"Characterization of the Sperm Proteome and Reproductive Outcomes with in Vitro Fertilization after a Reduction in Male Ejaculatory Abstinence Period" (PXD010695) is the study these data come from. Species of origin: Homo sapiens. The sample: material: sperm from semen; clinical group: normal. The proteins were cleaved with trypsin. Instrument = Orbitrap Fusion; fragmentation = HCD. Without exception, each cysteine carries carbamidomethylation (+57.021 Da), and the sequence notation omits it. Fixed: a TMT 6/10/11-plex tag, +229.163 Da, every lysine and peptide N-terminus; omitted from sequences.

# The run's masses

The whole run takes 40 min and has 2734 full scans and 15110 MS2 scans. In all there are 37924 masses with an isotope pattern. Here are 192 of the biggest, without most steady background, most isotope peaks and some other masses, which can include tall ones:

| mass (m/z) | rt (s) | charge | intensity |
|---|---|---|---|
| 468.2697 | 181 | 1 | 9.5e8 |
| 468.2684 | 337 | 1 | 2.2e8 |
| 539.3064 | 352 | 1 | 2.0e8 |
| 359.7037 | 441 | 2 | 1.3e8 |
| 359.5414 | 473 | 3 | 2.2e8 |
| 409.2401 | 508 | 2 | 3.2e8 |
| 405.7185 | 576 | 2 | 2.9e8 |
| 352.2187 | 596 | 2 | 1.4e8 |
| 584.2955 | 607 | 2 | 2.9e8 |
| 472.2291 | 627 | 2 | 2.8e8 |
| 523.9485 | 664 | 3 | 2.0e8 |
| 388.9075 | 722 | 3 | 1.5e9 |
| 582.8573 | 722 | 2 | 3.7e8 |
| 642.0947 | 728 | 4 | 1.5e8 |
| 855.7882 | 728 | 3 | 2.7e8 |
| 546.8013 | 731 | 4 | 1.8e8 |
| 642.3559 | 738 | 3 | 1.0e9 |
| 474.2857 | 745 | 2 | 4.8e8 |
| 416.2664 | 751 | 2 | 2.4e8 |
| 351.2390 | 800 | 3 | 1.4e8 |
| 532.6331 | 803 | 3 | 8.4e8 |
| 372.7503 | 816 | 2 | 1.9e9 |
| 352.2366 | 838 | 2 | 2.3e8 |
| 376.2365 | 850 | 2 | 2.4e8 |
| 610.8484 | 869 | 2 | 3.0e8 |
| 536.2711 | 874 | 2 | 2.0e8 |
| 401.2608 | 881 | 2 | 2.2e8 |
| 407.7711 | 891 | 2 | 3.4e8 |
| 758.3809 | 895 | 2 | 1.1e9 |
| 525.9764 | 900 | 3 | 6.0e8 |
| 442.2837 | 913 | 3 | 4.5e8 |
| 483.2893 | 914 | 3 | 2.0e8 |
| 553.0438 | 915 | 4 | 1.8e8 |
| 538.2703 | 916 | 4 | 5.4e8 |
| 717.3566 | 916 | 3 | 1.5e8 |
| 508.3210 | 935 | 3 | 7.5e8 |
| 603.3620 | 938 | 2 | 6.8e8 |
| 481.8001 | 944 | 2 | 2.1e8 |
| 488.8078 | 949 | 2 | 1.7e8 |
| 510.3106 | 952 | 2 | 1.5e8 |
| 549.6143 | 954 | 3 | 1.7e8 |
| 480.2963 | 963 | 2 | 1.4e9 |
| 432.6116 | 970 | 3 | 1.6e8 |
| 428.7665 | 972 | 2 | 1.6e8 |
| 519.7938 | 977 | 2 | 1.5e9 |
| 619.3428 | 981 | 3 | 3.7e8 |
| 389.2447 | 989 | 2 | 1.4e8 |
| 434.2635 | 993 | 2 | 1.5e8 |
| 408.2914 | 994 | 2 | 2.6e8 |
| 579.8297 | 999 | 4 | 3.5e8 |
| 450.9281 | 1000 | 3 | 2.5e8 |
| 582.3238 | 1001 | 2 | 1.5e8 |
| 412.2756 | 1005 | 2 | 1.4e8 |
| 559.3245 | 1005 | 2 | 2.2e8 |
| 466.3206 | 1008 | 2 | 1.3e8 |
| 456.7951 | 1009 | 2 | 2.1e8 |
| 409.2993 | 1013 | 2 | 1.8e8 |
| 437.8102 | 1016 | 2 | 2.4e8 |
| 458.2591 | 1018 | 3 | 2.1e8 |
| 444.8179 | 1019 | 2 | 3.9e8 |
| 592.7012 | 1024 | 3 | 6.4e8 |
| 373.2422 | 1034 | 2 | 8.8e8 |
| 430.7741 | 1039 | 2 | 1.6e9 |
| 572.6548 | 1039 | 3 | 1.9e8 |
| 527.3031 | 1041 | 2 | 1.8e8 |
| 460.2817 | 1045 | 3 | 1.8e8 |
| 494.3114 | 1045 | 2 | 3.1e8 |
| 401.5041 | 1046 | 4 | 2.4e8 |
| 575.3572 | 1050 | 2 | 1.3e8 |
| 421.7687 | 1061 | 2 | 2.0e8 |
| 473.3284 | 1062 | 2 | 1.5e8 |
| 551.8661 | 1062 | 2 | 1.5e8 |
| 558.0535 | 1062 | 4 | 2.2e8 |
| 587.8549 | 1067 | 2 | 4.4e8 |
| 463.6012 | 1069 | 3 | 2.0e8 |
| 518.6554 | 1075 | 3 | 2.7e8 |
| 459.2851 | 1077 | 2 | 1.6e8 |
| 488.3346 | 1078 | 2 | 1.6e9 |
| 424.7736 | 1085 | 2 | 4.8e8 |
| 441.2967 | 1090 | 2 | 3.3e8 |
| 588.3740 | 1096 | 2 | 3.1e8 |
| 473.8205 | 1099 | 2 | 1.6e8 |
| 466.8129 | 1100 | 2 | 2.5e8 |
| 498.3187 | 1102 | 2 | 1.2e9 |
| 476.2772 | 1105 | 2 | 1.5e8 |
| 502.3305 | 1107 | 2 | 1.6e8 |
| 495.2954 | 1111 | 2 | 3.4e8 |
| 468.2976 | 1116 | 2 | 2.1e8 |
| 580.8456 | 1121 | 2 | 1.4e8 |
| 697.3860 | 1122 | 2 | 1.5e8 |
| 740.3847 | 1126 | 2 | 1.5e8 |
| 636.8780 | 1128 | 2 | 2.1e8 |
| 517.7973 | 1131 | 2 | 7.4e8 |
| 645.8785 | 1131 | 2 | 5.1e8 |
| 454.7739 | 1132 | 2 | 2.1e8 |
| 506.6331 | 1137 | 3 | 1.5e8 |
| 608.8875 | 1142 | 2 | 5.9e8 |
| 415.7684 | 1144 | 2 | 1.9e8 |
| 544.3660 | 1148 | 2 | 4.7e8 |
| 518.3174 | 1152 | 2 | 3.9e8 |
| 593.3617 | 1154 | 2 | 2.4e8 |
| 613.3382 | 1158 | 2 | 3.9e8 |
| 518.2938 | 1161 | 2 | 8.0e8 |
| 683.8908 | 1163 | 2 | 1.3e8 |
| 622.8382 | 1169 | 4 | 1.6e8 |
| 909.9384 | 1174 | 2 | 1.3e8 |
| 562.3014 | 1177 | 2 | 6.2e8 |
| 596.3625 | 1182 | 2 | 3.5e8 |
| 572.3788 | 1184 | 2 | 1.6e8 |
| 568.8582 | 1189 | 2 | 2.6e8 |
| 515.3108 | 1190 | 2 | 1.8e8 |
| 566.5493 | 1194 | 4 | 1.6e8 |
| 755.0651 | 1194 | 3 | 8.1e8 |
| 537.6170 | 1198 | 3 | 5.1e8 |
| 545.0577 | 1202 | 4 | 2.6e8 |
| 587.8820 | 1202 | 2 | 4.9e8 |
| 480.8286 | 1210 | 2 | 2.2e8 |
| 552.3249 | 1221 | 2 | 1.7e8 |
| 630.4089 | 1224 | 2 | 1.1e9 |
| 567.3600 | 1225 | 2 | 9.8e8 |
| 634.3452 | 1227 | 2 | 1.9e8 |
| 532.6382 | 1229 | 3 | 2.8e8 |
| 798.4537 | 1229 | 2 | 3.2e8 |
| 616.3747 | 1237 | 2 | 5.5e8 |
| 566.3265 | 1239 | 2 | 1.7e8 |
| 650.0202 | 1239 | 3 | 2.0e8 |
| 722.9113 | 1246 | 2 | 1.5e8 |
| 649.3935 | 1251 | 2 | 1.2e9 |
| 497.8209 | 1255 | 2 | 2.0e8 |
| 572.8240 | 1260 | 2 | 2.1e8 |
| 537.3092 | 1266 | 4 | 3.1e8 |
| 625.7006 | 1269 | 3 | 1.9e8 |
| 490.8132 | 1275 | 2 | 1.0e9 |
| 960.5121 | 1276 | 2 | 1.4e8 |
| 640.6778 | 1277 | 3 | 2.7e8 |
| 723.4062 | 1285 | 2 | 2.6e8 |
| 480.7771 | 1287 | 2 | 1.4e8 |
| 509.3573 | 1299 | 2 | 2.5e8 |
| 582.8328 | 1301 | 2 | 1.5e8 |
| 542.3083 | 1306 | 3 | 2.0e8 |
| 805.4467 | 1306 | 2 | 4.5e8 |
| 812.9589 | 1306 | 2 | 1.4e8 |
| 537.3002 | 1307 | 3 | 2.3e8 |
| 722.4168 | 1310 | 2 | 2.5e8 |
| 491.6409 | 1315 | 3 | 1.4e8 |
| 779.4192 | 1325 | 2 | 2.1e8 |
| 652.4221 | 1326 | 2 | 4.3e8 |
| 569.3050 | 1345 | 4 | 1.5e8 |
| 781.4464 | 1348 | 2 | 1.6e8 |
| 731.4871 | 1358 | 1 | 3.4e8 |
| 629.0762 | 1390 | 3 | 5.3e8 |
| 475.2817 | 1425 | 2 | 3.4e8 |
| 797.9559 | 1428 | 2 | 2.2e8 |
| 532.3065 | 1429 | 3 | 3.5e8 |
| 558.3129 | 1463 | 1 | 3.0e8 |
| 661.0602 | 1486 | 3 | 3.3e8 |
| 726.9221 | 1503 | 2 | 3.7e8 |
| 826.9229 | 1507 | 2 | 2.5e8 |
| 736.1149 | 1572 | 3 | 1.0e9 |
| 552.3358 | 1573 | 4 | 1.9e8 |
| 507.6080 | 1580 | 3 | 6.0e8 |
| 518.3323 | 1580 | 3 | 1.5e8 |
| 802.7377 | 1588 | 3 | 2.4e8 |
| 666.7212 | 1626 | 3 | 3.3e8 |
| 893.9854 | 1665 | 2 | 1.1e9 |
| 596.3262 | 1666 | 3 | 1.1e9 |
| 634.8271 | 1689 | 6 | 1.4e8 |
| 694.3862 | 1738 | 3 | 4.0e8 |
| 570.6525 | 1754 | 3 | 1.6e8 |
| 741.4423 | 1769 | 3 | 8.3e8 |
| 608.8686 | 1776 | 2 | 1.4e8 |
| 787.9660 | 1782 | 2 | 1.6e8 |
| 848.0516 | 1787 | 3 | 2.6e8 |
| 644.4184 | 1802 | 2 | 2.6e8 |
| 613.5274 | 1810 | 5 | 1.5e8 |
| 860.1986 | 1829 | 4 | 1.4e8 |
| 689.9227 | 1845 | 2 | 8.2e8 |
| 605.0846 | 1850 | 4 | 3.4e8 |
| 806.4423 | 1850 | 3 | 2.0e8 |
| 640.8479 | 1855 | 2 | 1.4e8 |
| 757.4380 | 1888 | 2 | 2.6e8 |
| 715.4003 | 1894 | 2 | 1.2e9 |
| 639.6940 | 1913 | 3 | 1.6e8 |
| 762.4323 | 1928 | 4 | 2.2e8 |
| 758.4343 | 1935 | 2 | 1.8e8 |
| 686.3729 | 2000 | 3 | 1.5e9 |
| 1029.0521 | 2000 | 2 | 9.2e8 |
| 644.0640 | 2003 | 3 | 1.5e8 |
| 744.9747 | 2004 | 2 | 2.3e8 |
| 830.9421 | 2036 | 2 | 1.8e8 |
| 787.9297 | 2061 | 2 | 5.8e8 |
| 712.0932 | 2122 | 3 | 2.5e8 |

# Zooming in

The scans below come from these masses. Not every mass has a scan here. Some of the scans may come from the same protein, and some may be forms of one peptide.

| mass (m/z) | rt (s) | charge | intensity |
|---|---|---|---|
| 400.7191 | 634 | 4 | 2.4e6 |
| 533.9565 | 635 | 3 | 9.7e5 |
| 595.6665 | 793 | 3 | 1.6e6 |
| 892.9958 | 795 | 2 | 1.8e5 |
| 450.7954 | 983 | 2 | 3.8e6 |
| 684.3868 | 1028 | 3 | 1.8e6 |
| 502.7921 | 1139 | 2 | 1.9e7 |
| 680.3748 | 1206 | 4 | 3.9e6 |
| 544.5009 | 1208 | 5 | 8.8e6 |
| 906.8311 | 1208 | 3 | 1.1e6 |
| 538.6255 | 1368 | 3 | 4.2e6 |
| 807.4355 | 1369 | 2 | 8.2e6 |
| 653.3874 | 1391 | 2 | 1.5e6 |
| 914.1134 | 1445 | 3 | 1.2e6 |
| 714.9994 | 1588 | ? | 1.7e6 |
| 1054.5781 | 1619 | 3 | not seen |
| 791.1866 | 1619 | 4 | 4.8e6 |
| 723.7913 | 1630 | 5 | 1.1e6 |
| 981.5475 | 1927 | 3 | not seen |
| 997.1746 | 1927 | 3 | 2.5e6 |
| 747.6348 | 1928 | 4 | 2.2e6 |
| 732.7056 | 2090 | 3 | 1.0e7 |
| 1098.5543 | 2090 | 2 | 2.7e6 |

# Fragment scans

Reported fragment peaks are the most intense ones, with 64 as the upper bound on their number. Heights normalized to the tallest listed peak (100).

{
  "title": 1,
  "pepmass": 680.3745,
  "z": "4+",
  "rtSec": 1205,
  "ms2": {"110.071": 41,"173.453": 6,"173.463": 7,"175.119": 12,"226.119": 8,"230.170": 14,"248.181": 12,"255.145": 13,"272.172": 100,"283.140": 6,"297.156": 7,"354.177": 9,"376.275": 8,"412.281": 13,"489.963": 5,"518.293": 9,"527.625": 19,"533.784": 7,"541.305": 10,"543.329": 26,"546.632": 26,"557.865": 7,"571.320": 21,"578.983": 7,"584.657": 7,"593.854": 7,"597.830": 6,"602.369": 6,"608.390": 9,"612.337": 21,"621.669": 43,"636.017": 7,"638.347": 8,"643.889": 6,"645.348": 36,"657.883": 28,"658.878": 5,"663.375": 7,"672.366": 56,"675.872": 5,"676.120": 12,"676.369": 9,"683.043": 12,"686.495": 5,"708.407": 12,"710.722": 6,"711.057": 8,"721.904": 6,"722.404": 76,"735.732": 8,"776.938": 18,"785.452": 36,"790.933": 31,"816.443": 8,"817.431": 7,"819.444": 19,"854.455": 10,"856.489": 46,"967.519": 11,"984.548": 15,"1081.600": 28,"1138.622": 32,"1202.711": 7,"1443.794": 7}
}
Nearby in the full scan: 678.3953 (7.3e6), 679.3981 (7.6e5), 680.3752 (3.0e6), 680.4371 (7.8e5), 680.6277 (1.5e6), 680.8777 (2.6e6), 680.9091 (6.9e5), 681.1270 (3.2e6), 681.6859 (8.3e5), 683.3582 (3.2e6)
Best match: KVHFDTQEHGPQAITGLEPR, high
Identified fragments:
175.119  y1
272.172  y2
571.320  y5
672.366  y6
785.452  y7
856.489  y8
984.548  y9
1081.600  y10
541.305  y10^2+
1138.622  y11
638.347  y12^2+
686.495  b2
412.281  b3^2+
543.329  b5^2+
593.854  b6^2+
657.883  b7^2+
1443.794  b8
722.404  b8^2+
790.933  b9^2+
527.625  b9^3+
819.444  b10^2+
546.632  b10^3+
578.983  b11^3+
621.669  b12^3+
967.519  b13^2+
645.348  b13^3+
683.043  b14^3+
735.732  b16^3+
816.443  b18^3+
255.145  y2-NH3
675.872  prec-H2O^4+
676.120  prec-NH3^4+
226.119  PQ internal
283.140  GPQ internal
297.156  PQA internal
354.177  GPQA internal
110.071  imm. H
230.170  cleaved tag
676.369  prec-NH3^4+ 13C

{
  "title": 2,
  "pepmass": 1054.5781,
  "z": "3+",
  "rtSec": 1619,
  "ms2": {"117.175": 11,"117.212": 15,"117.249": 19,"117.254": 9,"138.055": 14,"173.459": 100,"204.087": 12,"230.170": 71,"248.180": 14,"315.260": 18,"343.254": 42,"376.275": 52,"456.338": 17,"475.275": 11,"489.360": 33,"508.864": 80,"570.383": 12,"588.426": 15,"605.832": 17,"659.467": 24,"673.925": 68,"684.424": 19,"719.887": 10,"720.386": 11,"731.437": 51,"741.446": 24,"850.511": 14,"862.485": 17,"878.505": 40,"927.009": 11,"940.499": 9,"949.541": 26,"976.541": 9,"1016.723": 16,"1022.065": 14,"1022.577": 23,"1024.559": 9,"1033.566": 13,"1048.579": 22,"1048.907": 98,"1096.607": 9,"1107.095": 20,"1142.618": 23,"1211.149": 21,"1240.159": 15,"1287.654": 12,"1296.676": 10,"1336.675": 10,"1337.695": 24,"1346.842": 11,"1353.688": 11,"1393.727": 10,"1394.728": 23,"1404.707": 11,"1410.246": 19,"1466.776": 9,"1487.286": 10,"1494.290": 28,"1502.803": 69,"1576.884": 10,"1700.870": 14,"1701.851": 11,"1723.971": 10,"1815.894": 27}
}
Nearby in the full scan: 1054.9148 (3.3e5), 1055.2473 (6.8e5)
Best match: ILNNGHAFNVEFDDSQDKAVLK, high
Identified fragments:
376.275  y1
489.360  y2
588.426  y3
659.467  y4
1016.723  y5
508.864  y5^2+
1346.842  y8
673.925  y8^2+
731.437  y9^2+
1576.884  y10
1723.971  y11
862.485  y11^2+
927.009  y12^2+
976.541  y13^2+
1033.566  y14^2+
1107.095  y15^2+
1142.618  y16^2+
1211.149  y17^2+
1296.676  y19^2+
1353.688  y20^2+
1410.246  y21^2+
940.499  y21^3+
343.254  b1
456.338  b2
570.383  b3
684.424  b4
741.446  b5
878.505  b6
949.541  b7
475.275  b7^2+
1096.607  b8
605.832  b9^2+
719.887  b11^2+
1700.870  b13
1815.894  b14
1287.654  b19^2+
1393.727  b21^2+
1024.559  y14-H2O^2+
315.260  a1
850.511  a6
1048.579  prec-H2O^3+
1048.907  prec-NH3^3+
230.170  cleaved tag
720.386  b11^2+ 13C

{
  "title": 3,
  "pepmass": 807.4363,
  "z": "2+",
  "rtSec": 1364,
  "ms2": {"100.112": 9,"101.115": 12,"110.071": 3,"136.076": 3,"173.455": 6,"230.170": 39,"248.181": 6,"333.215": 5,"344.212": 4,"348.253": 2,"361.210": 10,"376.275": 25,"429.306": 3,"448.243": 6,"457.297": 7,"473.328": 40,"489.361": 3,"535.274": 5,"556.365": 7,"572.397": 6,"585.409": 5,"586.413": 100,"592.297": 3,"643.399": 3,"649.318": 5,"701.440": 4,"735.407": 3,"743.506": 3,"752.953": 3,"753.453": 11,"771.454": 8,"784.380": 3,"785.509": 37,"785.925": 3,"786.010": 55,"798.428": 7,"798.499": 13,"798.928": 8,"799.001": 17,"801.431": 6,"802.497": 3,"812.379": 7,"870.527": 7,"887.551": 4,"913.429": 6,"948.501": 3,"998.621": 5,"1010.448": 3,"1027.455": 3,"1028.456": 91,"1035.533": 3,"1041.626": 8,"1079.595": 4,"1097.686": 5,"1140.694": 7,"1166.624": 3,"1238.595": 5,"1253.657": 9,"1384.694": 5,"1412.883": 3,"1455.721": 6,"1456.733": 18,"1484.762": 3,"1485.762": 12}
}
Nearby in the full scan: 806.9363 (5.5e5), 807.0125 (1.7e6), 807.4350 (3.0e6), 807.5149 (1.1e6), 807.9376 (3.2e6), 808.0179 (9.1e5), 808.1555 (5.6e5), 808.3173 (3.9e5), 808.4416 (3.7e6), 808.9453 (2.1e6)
Best match: MSSGGYTDPLK, high
Identified fragments:
376.275  y1
489.361  y2
586.413  y3
701.440  y4
1079.595  y8
1166.624  y9
1253.657  y10
361.210  b1
448.243  b2
535.274  b3
592.297  b4
649.318  b5
812.379  b6
913.429  b7
1028.456  b8
1238.595  b10
1010.448  b8-H2O
333.215  a1
798.428  prec-H2O^2+
798.928  prec-NH3^2+
136.076  imm. Y
230.170  cleaved tag

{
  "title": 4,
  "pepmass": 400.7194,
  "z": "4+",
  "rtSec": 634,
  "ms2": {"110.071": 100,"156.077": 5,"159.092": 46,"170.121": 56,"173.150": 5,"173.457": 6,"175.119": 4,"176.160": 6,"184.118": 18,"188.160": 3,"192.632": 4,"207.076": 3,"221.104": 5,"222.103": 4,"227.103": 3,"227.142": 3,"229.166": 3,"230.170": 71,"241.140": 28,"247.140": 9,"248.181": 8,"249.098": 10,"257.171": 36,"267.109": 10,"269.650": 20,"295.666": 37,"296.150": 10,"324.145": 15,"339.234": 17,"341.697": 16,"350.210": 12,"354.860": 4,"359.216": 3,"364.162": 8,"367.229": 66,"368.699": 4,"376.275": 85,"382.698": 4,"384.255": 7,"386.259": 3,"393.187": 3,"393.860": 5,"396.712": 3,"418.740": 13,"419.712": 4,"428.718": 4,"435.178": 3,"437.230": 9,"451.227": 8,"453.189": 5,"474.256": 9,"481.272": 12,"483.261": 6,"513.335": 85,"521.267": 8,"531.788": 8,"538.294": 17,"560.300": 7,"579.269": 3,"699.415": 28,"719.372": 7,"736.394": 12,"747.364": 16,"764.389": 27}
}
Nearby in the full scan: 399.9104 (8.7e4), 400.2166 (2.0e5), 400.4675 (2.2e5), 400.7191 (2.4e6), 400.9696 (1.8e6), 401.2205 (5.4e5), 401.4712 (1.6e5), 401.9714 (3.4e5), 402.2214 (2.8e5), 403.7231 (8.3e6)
Best match: HNGPEHWHK, high
Identified fragments:
376.275  y1
513.335  y2
257.171  y2^2+
699.415  y3
350.210  y3^2+
418.740  y4^2+
483.261  y5^2+
531.788  y6^2+
354.860  y6^3+
560.300  y7^2+
367.229  b1
184.118  b1^2+
481.272  b2
241.140  b2^2+
538.294  b3
269.650  b3^2+
764.389  b5
382.698  b5^2+
451.227  b6^2+
341.697  y3-NH3^2+
474.256  y5-H2O^2+
521.267  b3-NH3
747.364  b5-NH3
339.234  a1
736.394  a5
227.103  PE internal
249.098  EH-H2O internal
267.109  EH internal
296.150  HW-CO internal
324.145  HW internal
364.162  PEH internal
435.178  EHW-H2O internal
453.189  EHW internal
110.071  imm. H
159.092  imm. W
230.170  cleaved tag

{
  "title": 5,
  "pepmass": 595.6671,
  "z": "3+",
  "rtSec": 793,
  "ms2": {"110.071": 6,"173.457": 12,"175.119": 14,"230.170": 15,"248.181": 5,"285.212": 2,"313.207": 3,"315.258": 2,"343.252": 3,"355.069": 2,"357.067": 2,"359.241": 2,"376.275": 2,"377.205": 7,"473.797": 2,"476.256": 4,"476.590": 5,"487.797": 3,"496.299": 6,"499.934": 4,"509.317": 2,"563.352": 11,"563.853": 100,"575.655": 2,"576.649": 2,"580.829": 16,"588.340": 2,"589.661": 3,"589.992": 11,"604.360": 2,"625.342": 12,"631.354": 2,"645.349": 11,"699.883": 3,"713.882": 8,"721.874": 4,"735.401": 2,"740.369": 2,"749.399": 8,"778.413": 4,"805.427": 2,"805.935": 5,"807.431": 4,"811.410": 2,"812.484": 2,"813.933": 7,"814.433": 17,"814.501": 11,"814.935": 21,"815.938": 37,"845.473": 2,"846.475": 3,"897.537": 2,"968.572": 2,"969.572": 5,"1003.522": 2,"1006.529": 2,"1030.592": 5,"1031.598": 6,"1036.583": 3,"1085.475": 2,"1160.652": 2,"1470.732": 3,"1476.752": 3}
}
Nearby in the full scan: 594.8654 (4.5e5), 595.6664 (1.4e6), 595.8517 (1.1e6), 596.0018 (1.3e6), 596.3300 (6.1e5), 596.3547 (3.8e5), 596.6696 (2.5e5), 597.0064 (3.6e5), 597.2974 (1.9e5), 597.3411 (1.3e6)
Best match: LKCNADEHAIR, high
Identified fragments:
175.119  y1
359.241  y3
496.299  y4
625.342  y5
740.369  y6
811.410  y7
1085.475  y9
721.874  y10^2+
343.252  b1
487.797  b4^2+
1160.652  b6
580.829  b6^2+
645.349  b7^2+
713.882  b8^2+
749.399  b9^2+
805.935  b10^2+
315.258  a1
589.661  prec-H2O^3+
589.992  prec-NH3^3+
110.071  imm. H
230.170  cleaved tag

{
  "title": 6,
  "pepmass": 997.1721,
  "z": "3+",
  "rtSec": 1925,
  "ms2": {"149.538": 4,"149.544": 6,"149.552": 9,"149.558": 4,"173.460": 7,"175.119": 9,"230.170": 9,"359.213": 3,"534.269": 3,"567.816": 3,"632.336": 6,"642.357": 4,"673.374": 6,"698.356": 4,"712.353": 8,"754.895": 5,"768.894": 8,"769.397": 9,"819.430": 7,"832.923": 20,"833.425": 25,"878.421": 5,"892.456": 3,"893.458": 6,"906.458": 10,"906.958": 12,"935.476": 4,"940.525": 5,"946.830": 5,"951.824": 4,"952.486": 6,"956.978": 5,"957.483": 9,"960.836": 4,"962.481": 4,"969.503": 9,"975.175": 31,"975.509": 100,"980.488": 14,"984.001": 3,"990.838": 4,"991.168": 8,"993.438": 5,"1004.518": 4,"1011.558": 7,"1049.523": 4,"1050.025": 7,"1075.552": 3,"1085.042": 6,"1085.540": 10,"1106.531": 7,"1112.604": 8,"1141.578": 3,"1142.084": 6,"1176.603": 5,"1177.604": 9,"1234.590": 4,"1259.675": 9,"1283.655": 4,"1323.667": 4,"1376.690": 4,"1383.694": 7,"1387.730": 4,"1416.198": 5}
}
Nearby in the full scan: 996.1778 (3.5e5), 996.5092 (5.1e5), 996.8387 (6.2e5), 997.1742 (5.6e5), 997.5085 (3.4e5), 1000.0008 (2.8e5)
Best match: EGMTKEECLQFTANALALAM(+15.99)ER via the M+2 peak, high
Identified fragments:
175.119  y1
819.430  y7
1004.518  y9
1075.552  y10
1176.603  y11
1323.667  y12
359.213  b1
567.816  b6^2+
632.336  b7^2+
712.353  b8^2+
768.894  b9^2+
832.923  b10^2+
906.458  b11^2+
956.978  b12^2+
1049.523  b14^2+
1085.042  b15^2+
1141.578  b16^2+
642.357  y6-CH4SO
940.525  y9-CH4SO
1011.558  y10-CH4SO
1112.604  y11-CH4SO
1259.675  y12-CH4SO
1387.730  y13-CH4SO
975.175  prec-CH4SO^3+
990.838  prec-NH3^3+
230.170  cleaved tag
769.397  b9^2+ 13C
833.425  b10^2+ 13C
906.958  b11^2+ 13C
957.483  b12^2+ 13C
975.509  prec-CH4SO^3+ 13C
991.168  prec-NH3^3+ 13C
1050.025  b14^2+ 13C
1085.540  b15^2+ 13C
1142.084  b16^2+ 13C
1177.604  y11 13C

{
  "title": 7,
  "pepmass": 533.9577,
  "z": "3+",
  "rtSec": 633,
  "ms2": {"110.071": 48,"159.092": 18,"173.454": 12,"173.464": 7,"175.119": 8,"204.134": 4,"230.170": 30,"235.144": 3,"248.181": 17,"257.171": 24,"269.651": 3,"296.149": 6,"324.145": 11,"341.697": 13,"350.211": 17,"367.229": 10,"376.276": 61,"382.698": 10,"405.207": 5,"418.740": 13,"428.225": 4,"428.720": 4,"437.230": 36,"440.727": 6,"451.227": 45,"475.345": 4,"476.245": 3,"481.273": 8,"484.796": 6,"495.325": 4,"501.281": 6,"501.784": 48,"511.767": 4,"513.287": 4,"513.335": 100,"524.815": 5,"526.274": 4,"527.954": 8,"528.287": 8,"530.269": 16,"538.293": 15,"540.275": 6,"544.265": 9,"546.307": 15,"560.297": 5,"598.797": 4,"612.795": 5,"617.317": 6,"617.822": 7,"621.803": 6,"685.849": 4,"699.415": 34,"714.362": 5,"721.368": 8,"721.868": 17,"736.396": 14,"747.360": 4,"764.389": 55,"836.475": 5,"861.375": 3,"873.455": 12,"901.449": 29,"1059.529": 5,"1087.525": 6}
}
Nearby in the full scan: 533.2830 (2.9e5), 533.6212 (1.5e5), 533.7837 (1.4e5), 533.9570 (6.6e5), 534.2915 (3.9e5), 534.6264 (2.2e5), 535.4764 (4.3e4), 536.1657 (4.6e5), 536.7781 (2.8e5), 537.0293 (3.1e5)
The same neutral mass as scan 4, in a different charge state and at about the same time. The peaks in common include scan 4's b6^2+, y1, y2, y2^2+, y3, y3^2+, y4^2+ and y7^2+.
Best match: HNGPEHWHK, high
Identified fragments:
376.276  y1
513.335  y2
257.171  y2^2+
699.415  y3
350.211  y3^2+
836.475  y4
418.740  y4^2+
560.297  y7^2+
617.317  y8^2+
367.229  b1
481.273  b2
538.293  b3
269.651  b3^2+
764.389  b5
382.698  b5^2+
901.449  b6
451.227  b6^2+
1087.525  b7
544.265  b7^2+
612.795  b8^2+
495.325  y2-H2O
341.697  y3-NH3^2+
747.360  b5-NH3
736.396  a5
873.455  a6
1059.529  a7
527.954  prec-H2O^3+
296.149  HW-CO internal
324.145  HW internal
110.071  imm. H
159.092  imm. W
230.170  cleaved tag
528.287  prec-H2O^3+ 13C
617.822  y8^2+ 13C

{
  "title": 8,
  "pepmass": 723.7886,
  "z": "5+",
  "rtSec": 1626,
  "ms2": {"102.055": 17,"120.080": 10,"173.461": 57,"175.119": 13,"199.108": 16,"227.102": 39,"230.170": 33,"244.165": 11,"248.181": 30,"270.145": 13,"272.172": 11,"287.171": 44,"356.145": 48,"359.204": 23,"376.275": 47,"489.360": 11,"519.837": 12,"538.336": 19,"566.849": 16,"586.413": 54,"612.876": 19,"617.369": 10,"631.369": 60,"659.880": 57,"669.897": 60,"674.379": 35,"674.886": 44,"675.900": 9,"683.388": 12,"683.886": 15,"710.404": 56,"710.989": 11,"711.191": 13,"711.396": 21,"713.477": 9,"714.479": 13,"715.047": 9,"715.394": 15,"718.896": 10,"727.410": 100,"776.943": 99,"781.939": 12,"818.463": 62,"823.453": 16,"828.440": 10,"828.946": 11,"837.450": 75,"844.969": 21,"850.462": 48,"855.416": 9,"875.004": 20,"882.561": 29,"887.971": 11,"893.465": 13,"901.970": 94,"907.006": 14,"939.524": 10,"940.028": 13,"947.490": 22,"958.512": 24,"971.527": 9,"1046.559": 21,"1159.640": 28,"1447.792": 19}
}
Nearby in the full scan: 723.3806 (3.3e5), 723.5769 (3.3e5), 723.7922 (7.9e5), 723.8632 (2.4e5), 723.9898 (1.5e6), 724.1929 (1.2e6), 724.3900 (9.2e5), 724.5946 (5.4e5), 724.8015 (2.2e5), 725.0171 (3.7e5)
Best match: KLNFNGEGEPEELM(+15.99)VDNWRPAQPLK, high
Identified fragments:
376.275  y1
489.360  y2
586.413  y3
882.561  y6
519.837  y7^2+
612.876  y8^2+
669.897  y9^2+
727.410  y10^2+
776.943  y11^2+
850.462  y12^2+
907.006  y13^2+
971.527  y14^2+
538.336  b5^2+
566.849  b6^2+
631.369  b7^2+
659.880  b8^2+
1447.792  b9
837.450  b11^2+
901.970  b12^2+
958.512  b13^2+
718.896  y10-NH3^2+
818.463  y12-CH4SO^2+
875.004  y13-CH4SO^2+
939.524  y14-CH4SO^2+
715.394  b9-H2O^2+
828.440  b11-H2O^2+
893.465  b12-NH3^2+
710.989  prec-CH4SO^5+
199.108  EP-CO internal
227.102  EP internal
356.145  EPE internal
102.055  imm. E
120.080  imm. F
230.170  cleaved tag
711.191  prec-CH4SO^5+ 13C
711.396  prec-CH4SO^5+ 13C2
828.946  b11-H2O^2+ 13C
940.028  y14-CH4SO^2+ 13C

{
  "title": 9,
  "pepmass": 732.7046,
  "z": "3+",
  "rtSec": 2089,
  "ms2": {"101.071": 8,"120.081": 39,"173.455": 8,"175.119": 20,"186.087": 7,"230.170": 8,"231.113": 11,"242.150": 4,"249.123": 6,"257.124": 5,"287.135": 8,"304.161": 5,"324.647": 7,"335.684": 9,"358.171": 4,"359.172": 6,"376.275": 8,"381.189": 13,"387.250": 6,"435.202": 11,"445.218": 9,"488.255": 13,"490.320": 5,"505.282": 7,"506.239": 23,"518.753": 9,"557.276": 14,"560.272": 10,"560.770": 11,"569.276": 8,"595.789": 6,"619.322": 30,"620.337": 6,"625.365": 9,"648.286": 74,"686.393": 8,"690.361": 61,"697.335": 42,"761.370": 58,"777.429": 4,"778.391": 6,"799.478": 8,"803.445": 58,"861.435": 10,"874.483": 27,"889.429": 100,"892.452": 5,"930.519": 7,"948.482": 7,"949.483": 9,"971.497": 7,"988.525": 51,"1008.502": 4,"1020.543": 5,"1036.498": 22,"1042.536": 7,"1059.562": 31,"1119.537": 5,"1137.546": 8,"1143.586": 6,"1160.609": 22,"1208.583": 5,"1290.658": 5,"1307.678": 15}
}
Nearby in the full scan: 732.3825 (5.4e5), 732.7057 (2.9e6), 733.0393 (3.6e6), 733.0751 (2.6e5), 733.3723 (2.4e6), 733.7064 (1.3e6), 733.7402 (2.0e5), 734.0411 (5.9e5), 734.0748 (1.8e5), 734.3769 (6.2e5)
Best match: EECLQFTANALALAMER, high
Identified fragments:
175.119  y1
304.161  y2
435.202  y3
506.239  y4
619.322  y5
690.361  y6
803.445  y7
874.483  y8
988.525  y9
1059.562  y10
1160.609  y11
1307.678  y12
488.255  b2
648.286  b3
761.370  b4
889.429  b5
1036.498  b6
1137.546  b7
1208.583  b8
287.135  y2-NH3
971.497  y9-NH3
1042.536  y10-NH3
1143.586  y11-NH3
1290.658  y12-NH3
1119.537  b7-H2O
861.435  a5
1008.502  a6
186.087  AN internal
231.113  FT-H2O internal
242.150  LQ internal
249.123  FT internal
257.124  ANA internal
358.171  TANA internal
101.071  imm. Q
120.081  imm. F
230.170  cleaved tag

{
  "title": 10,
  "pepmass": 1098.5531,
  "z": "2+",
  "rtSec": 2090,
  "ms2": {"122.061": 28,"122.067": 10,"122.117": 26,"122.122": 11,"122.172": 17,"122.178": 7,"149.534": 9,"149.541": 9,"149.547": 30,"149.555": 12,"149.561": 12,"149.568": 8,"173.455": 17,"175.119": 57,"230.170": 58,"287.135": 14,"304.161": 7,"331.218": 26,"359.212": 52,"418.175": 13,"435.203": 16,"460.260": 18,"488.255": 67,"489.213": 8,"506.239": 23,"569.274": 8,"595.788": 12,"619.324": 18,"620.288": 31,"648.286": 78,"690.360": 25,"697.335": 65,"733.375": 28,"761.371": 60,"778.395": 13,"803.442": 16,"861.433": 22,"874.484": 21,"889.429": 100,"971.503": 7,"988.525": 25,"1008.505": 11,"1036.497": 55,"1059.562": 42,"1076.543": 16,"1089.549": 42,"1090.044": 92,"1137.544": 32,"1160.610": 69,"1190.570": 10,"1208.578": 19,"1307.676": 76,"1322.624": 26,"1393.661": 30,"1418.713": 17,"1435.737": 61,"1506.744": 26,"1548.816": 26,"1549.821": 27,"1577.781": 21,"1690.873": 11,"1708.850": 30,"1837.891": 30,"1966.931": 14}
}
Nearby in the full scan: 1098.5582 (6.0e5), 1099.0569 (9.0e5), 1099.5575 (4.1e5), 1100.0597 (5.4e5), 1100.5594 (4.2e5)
Same neutral mass as scan 9, at another charge and at about the same time. The peaks in common include that scan's y5, y6, y7, y8, y9, y10, y11 and y12.
Best match: EECLQFTANALALAMER, high
Identified fragments:
175.119  y1
304.161  y2
435.203  y3
506.239  y4
619.324  y5
690.360  y6
803.442  y7
874.484  y8
988.525  y9
1059.562  y10
1160.610  y11
1307.676  y12
1435.737  y13
1548.816  y14
1708.850  y15
1837.891  y16
359.212  b1
488.255  b2
648.286  b3
761.371  b4
889.429  b5
1036.497  b6
1137.544  b7
1208.578  b8
1322.624  b9
1393.661  b10
1506.744  b11
1577.781  b12
1690.873  b13
287.135  y2-NH3
418.175  y3-NH3
489.213  y4-NH3
971.503  y9-NH3
1418.713  y13-NH3
1190.570  b8-H2O
331.218  a1
460.260  a2
620.288  a3
733.375  a4
861.433  a5
1008.505  a6
1089.549  prec-H2O^2+
1090.044  prec-NH3^2+
230.170  cleaved tag
1549.821  y14 13C

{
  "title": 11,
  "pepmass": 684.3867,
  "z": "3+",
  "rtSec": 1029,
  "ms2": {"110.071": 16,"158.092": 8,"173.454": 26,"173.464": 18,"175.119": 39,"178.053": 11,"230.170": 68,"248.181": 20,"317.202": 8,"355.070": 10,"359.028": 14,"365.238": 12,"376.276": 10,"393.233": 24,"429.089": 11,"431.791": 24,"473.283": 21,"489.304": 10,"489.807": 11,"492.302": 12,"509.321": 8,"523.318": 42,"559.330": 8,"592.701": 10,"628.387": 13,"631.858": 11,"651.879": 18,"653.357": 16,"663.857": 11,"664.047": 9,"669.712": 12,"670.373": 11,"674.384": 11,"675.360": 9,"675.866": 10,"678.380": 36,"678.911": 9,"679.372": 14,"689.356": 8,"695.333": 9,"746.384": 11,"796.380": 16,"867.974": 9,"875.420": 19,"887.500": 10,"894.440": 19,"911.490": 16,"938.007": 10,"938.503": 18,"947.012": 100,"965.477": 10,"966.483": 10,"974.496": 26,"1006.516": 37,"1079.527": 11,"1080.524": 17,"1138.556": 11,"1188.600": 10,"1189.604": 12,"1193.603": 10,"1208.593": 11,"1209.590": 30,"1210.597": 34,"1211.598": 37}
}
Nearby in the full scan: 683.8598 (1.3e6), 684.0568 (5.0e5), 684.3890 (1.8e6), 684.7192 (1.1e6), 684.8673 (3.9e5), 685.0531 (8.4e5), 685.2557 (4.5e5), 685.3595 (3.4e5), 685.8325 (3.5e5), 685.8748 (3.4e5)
Best match: SLEKEPLTTSGTSSR, fairly high
Identified fragments:
175.119  y1
695.333  y7
796.380  y8
1006.516  y10
867.974  y14^2+
317.202  b1
559.330  b3
523.318  b5^2+
628.387  b7^2+
678.911  b8^2+
158.092  y1-NH3
678.380  prec-H2O^3+
230.170  cleaved tag

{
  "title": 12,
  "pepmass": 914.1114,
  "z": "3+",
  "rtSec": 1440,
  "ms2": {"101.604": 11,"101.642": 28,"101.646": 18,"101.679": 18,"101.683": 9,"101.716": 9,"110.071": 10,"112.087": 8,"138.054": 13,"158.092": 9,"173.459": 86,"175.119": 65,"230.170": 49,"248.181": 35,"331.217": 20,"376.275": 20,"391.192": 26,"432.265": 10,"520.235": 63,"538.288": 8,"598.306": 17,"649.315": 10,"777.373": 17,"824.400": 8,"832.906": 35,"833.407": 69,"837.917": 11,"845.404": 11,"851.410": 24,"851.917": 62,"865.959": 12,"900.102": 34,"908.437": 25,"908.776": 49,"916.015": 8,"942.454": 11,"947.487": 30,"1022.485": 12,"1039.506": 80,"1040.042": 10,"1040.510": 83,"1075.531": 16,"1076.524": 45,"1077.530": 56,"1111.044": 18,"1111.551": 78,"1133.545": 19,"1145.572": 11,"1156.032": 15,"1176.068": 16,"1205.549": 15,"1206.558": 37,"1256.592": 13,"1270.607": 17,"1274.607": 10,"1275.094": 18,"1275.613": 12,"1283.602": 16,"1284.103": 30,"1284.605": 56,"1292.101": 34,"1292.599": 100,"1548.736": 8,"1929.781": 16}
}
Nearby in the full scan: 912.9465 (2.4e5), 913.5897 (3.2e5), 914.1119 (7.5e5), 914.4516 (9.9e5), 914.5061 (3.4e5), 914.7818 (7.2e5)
Best match: TTCGQGLEGPWERPPPLDESER, high
Identified fragments:
175.119  y1
391.192  y3
520.235  y4
845.404  y7
942.454  y8
1039.506  y9
598.306  y10^2+
832.906  y14^2+
1205.549  y21^2+
331.217  b1
432.265  b2
649.315  b4
777.373  b5
947.487  b7
1076.524  b8
1133.545  b9
851.410  b13^2+
1111.044  b18^2+
1283.602  b21^2+
158.092  y1-NH3
1022.485  y9-NH3
824.400  y14-NH3^2+
1274.607  b21-H2O^2+
1275.094  b21-NH3^2+
908.437  prec-NH3^3+
112.087  imm. R-NH3
230.170  cleaved tag
833.407  y14^2+ 13C
908.776  prec-NH3^3+ 13C
1040.510  y9 13C
1077.530  b8 13C
1284.103  b21^2+ 13C
1284.605  b21^2+ 13C2

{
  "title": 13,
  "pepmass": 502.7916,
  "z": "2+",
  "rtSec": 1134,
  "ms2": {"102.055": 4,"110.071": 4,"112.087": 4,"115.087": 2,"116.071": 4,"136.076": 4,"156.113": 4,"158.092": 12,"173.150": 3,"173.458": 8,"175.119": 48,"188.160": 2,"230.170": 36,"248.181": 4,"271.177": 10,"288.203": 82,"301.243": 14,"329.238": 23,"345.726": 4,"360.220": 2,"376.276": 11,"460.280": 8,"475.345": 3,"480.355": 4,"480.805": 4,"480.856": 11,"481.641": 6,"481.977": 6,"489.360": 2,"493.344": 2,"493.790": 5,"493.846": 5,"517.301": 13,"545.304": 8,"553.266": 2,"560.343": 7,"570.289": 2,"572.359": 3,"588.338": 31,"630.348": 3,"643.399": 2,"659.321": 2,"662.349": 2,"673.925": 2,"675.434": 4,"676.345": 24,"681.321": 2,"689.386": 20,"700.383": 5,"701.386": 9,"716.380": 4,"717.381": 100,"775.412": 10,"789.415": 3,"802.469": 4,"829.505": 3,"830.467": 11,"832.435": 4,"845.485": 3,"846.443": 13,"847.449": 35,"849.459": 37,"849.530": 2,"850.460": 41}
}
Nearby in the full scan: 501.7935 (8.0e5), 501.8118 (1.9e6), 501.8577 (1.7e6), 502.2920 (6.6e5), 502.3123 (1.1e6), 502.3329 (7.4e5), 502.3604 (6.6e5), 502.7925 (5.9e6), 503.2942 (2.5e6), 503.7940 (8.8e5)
Best match: VMGAELR, low / VMGAEIR, low
Mass alone cannot separate the I and L versions.
Identified fragments, taking the likeliest candidate:
175.119  y1
288.203  y2
545.304  y5
676.345  y6
329.238  b1
460.280  b2
517.301  b3
588.338  b4
717.381  b5
830.467  b6
158.092  y1-NH3
271.177  y2-NH3
659.321  y6-NH3
301.243  a1
560.343  a4
689.386  a5
802.469  a6
493.790  prec-H2O^2+
102.055  imm. E
112.087  imm. R-NH3
230.170  cleaved tag

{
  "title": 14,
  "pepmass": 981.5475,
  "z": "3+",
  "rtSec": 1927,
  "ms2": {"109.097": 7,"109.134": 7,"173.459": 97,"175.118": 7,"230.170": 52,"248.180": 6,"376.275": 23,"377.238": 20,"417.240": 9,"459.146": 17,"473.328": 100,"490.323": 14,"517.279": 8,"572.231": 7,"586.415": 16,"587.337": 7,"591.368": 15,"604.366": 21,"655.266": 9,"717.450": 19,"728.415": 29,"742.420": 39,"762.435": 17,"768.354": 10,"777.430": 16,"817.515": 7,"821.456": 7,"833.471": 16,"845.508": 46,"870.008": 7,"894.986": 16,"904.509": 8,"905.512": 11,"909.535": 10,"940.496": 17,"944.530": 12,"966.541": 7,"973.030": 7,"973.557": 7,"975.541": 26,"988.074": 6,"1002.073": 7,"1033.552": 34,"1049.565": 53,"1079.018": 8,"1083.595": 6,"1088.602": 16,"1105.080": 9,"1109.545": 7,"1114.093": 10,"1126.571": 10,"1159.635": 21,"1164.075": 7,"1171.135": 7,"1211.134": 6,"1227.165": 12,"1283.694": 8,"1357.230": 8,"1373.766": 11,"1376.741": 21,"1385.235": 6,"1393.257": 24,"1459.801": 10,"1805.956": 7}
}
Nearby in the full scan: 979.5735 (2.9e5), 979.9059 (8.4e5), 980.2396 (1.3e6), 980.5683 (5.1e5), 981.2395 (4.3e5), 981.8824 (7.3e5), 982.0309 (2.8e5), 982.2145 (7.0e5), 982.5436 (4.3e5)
Best match: FINLQPSTLTDKWYGESQK, high
Identified fragments:
376.275  y1
591.368  y3
777.430  y5
940.496  y6
1126.571  y7
742.420  y8^2+
1049.565  y14^2+
1227.165  y17^2+
1283.694  y18^2+
377.238  b1
490.323  b2
604.366  b3
717.450  b4
845.508  b5
1459.801  b11
1002.073  b13^2+
1083.595  b14^2+
1109.545  y7-NH3
1105.080  y15-NH3^2+
587.337  b3-NH3
817.515  a5
975.541  prec-H2O^3+
230.170  cleaved tag
Looks chimeric with: VVYGGGAAEISCALAVSQEADKCPTLEQYAM(+15.99)R [z=4] - y1 175.118, b6 762.435, b7 833.471, b8 904.509, b9 1033.552

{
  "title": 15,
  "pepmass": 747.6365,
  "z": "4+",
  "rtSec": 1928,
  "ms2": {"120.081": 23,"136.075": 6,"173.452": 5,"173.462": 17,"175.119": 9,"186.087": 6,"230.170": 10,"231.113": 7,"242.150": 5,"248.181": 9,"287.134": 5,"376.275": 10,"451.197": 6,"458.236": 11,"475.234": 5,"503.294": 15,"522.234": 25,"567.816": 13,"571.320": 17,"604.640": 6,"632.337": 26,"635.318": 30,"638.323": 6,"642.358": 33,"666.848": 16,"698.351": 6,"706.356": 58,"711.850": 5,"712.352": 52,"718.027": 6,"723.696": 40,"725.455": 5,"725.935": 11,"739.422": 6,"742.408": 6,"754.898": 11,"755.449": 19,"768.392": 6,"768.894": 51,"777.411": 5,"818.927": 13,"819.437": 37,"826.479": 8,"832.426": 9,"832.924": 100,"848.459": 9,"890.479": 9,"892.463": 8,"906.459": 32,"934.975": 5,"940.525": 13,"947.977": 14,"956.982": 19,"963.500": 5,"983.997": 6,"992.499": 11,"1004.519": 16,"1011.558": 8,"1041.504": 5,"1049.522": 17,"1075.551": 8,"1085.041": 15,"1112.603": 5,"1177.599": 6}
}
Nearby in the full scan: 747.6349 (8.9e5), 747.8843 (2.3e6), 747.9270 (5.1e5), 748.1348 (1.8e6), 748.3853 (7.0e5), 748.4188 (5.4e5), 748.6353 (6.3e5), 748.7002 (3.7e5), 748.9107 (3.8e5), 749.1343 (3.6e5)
Best match: EGMTKEECLQFTANALALAM(+15.99)ER, fairly high
Identified fragments:
175.119  y1
451.197  y3
522.234  y4
635.318  y5
706.356  y6
819.437  y7
890.479  y8
1004.519  y9
1075.551  y10
503.294  b5^2+
567.816  b6^2+
632.337  b7^2+
712.352  b8^2+
768.894  b9^2+
832.924  b10^2+
906.459  b11^2+
956.982  b12^2+
992.499  b13^2+
1049.522  b14^2+
1085.041  b15^2+
287.134  y2-NH3
458.236  y4-CH4SO
571.320  y5-CH4SO
642.358  y6-CH4SO
826.479  y8-CH4SO
940.525  y9-CH4SO
1011.558  y10-CH4SO
1112.603  y11-CH4SO
947.977  b12-H2O^2+
186.087  AN internal
242.150  LQ internal
120.081  imm. F
230.170  cleaved tag

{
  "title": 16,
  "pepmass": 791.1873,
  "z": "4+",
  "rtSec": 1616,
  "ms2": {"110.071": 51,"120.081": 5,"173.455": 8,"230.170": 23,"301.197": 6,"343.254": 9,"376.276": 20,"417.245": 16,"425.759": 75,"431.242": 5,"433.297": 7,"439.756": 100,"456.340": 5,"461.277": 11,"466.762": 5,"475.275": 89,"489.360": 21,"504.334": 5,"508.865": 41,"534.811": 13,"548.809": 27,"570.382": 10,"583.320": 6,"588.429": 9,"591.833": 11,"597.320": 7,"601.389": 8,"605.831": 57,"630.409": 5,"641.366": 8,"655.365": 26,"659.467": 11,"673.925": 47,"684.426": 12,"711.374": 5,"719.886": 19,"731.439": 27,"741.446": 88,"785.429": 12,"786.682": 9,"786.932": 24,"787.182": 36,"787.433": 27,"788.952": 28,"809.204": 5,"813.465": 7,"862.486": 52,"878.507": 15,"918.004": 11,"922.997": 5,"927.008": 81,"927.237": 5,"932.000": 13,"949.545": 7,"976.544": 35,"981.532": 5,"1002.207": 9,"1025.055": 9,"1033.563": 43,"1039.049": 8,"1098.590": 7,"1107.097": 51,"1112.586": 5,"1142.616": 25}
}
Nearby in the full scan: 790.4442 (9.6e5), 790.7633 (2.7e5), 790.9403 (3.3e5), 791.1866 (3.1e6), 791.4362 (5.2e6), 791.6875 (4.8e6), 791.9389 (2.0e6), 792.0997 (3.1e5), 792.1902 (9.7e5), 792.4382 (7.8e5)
The same neutral mass as scan 2, in a different charge state and at about the same time. Shared peaks include that scan's y8^2+, y9^2+, y11^2+, y12^2+, y13^2+, y14^2+, y15^2+ and y16^2+.
Best match: ILNNGHAFNVEFDDSQDKAVLK, high
Identified fragments:
376.276  y1
489.360  y2
588.429  y3
659.467  y4
508.865  y5^2+
630.409  y7^2+
673.925  y8^2+
731.439  y9^2+
788.952  y10^2+
862.486  y11^2+
927.008  y12^2+
976.544  y13^2+
1033.563  y14^2+
1107.097  y15^2+
1142.616  y16^2+
343.254  b1
456.340  b2
570.382  b3
684.426  b4
741.446  b5
878.507  b6
439.756  b6^2+
949.545  b7
475.275  b7^2+
548.809  b8^2+
605.831  b9^2+
655.365  b10^2+
719.886  b11^2+
918.004  y12-H2O^2+
1025.055  y14-NH3^2+
1098.590  y15-NH3^2+
431.242  b6-NH3^2+
466.762  b7-NH3^2+
597.320  b9-NH3^2+
711.374  b11-NH3^2+
786.682  prec-H2O^4+
786.932  prec-NH3^4+
110.071  imm. H
120.081  imm. F
230.170  cleaved tag
787.182  prec-NH3^4+ 13C
787.433  prec-NH3^4+ 13C2

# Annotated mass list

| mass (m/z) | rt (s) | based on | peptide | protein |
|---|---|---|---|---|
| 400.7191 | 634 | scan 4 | HNGPEHWHK | CA2 |
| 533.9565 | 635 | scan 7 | HNGPEHWHK | CA2 |
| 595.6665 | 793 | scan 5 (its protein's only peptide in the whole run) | LKCNADEHAIR | DEFB131A (or a close relative) (rests on one peptide) |
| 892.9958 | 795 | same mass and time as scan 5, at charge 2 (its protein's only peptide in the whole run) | LKCNADEHAIR | DEFB131A (or a close relative) (rests on one peptide) |
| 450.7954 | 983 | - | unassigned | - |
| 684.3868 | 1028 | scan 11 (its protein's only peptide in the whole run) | SLEKEPLTTSGTSSR | PLA2G4D (rests on one peptide) |
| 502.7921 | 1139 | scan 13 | VMGAELR (I or L uncertain) | MYL6 (or a close relative) |
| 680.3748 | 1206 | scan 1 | KVHFDTQEHGPQAITGLEPR | SAXO4 |
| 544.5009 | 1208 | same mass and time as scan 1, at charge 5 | KVHFDTQEHGPQAITGLEPR | SAXO4 |
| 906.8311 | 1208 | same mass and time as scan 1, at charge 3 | KVHFDTQEHGPQAITGLEPR | SAXO4 |
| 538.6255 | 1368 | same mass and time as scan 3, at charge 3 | MSSGGYTDPLK | SAXO4 |
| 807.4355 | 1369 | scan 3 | MSSGGYTDPLK | SAXO4 |
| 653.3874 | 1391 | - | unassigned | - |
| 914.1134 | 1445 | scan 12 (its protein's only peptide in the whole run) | TTCGQGLEGPWERPPPLDESER | PPP1R1B (rests on one peptide) |
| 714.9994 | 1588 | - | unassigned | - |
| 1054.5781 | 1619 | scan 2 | ILNNGHAFNVEFDDSQDKAVLK | CA2 |
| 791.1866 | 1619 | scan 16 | ILNNGHAFNVEFDDSQDKAVLK | CA2 |
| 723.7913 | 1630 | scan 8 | KLNFNGEGEPEELM(+15.99)VDNWRPAQPLK | CA2 |
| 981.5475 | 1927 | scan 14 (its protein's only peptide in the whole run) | FINLQPSTLTDKWYGESQK | ATAD1 (rests on one peptide) |
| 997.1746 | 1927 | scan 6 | EGMTKEECLQFTANALALAM(+15.99)ER via the M+2 peak | PSMB6 |
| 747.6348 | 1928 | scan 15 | EGMTKEECLQFTANALALAM(+15.99)ER | PSMB6 |
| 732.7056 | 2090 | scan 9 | EECLQFTANALALAMER | PSMB6 |
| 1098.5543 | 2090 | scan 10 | EECLQFTANALALAMER | PSMB6 |

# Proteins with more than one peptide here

- Scans 1 and 3: 2 peptides of Stabilizer of axonemal microtubules 4 (SAXO4, Q7Z5V6). These scans cover residues 16-26 and 130-149 of its 425 residues.
- Scans 2, 4, 7, 8 and 16: 3 peptides of Carbonic anhydrase 2 (CA2, P00918). These scans cover residues 10-18, 59-80 and 227-251 of its 260 residues.
- Scans 6, 9, 10 and 15: 2 peptides of Proteasome subunit beta type-6 (PSMB6, P28072). These scans cover residues 179-200 of its 239 residues.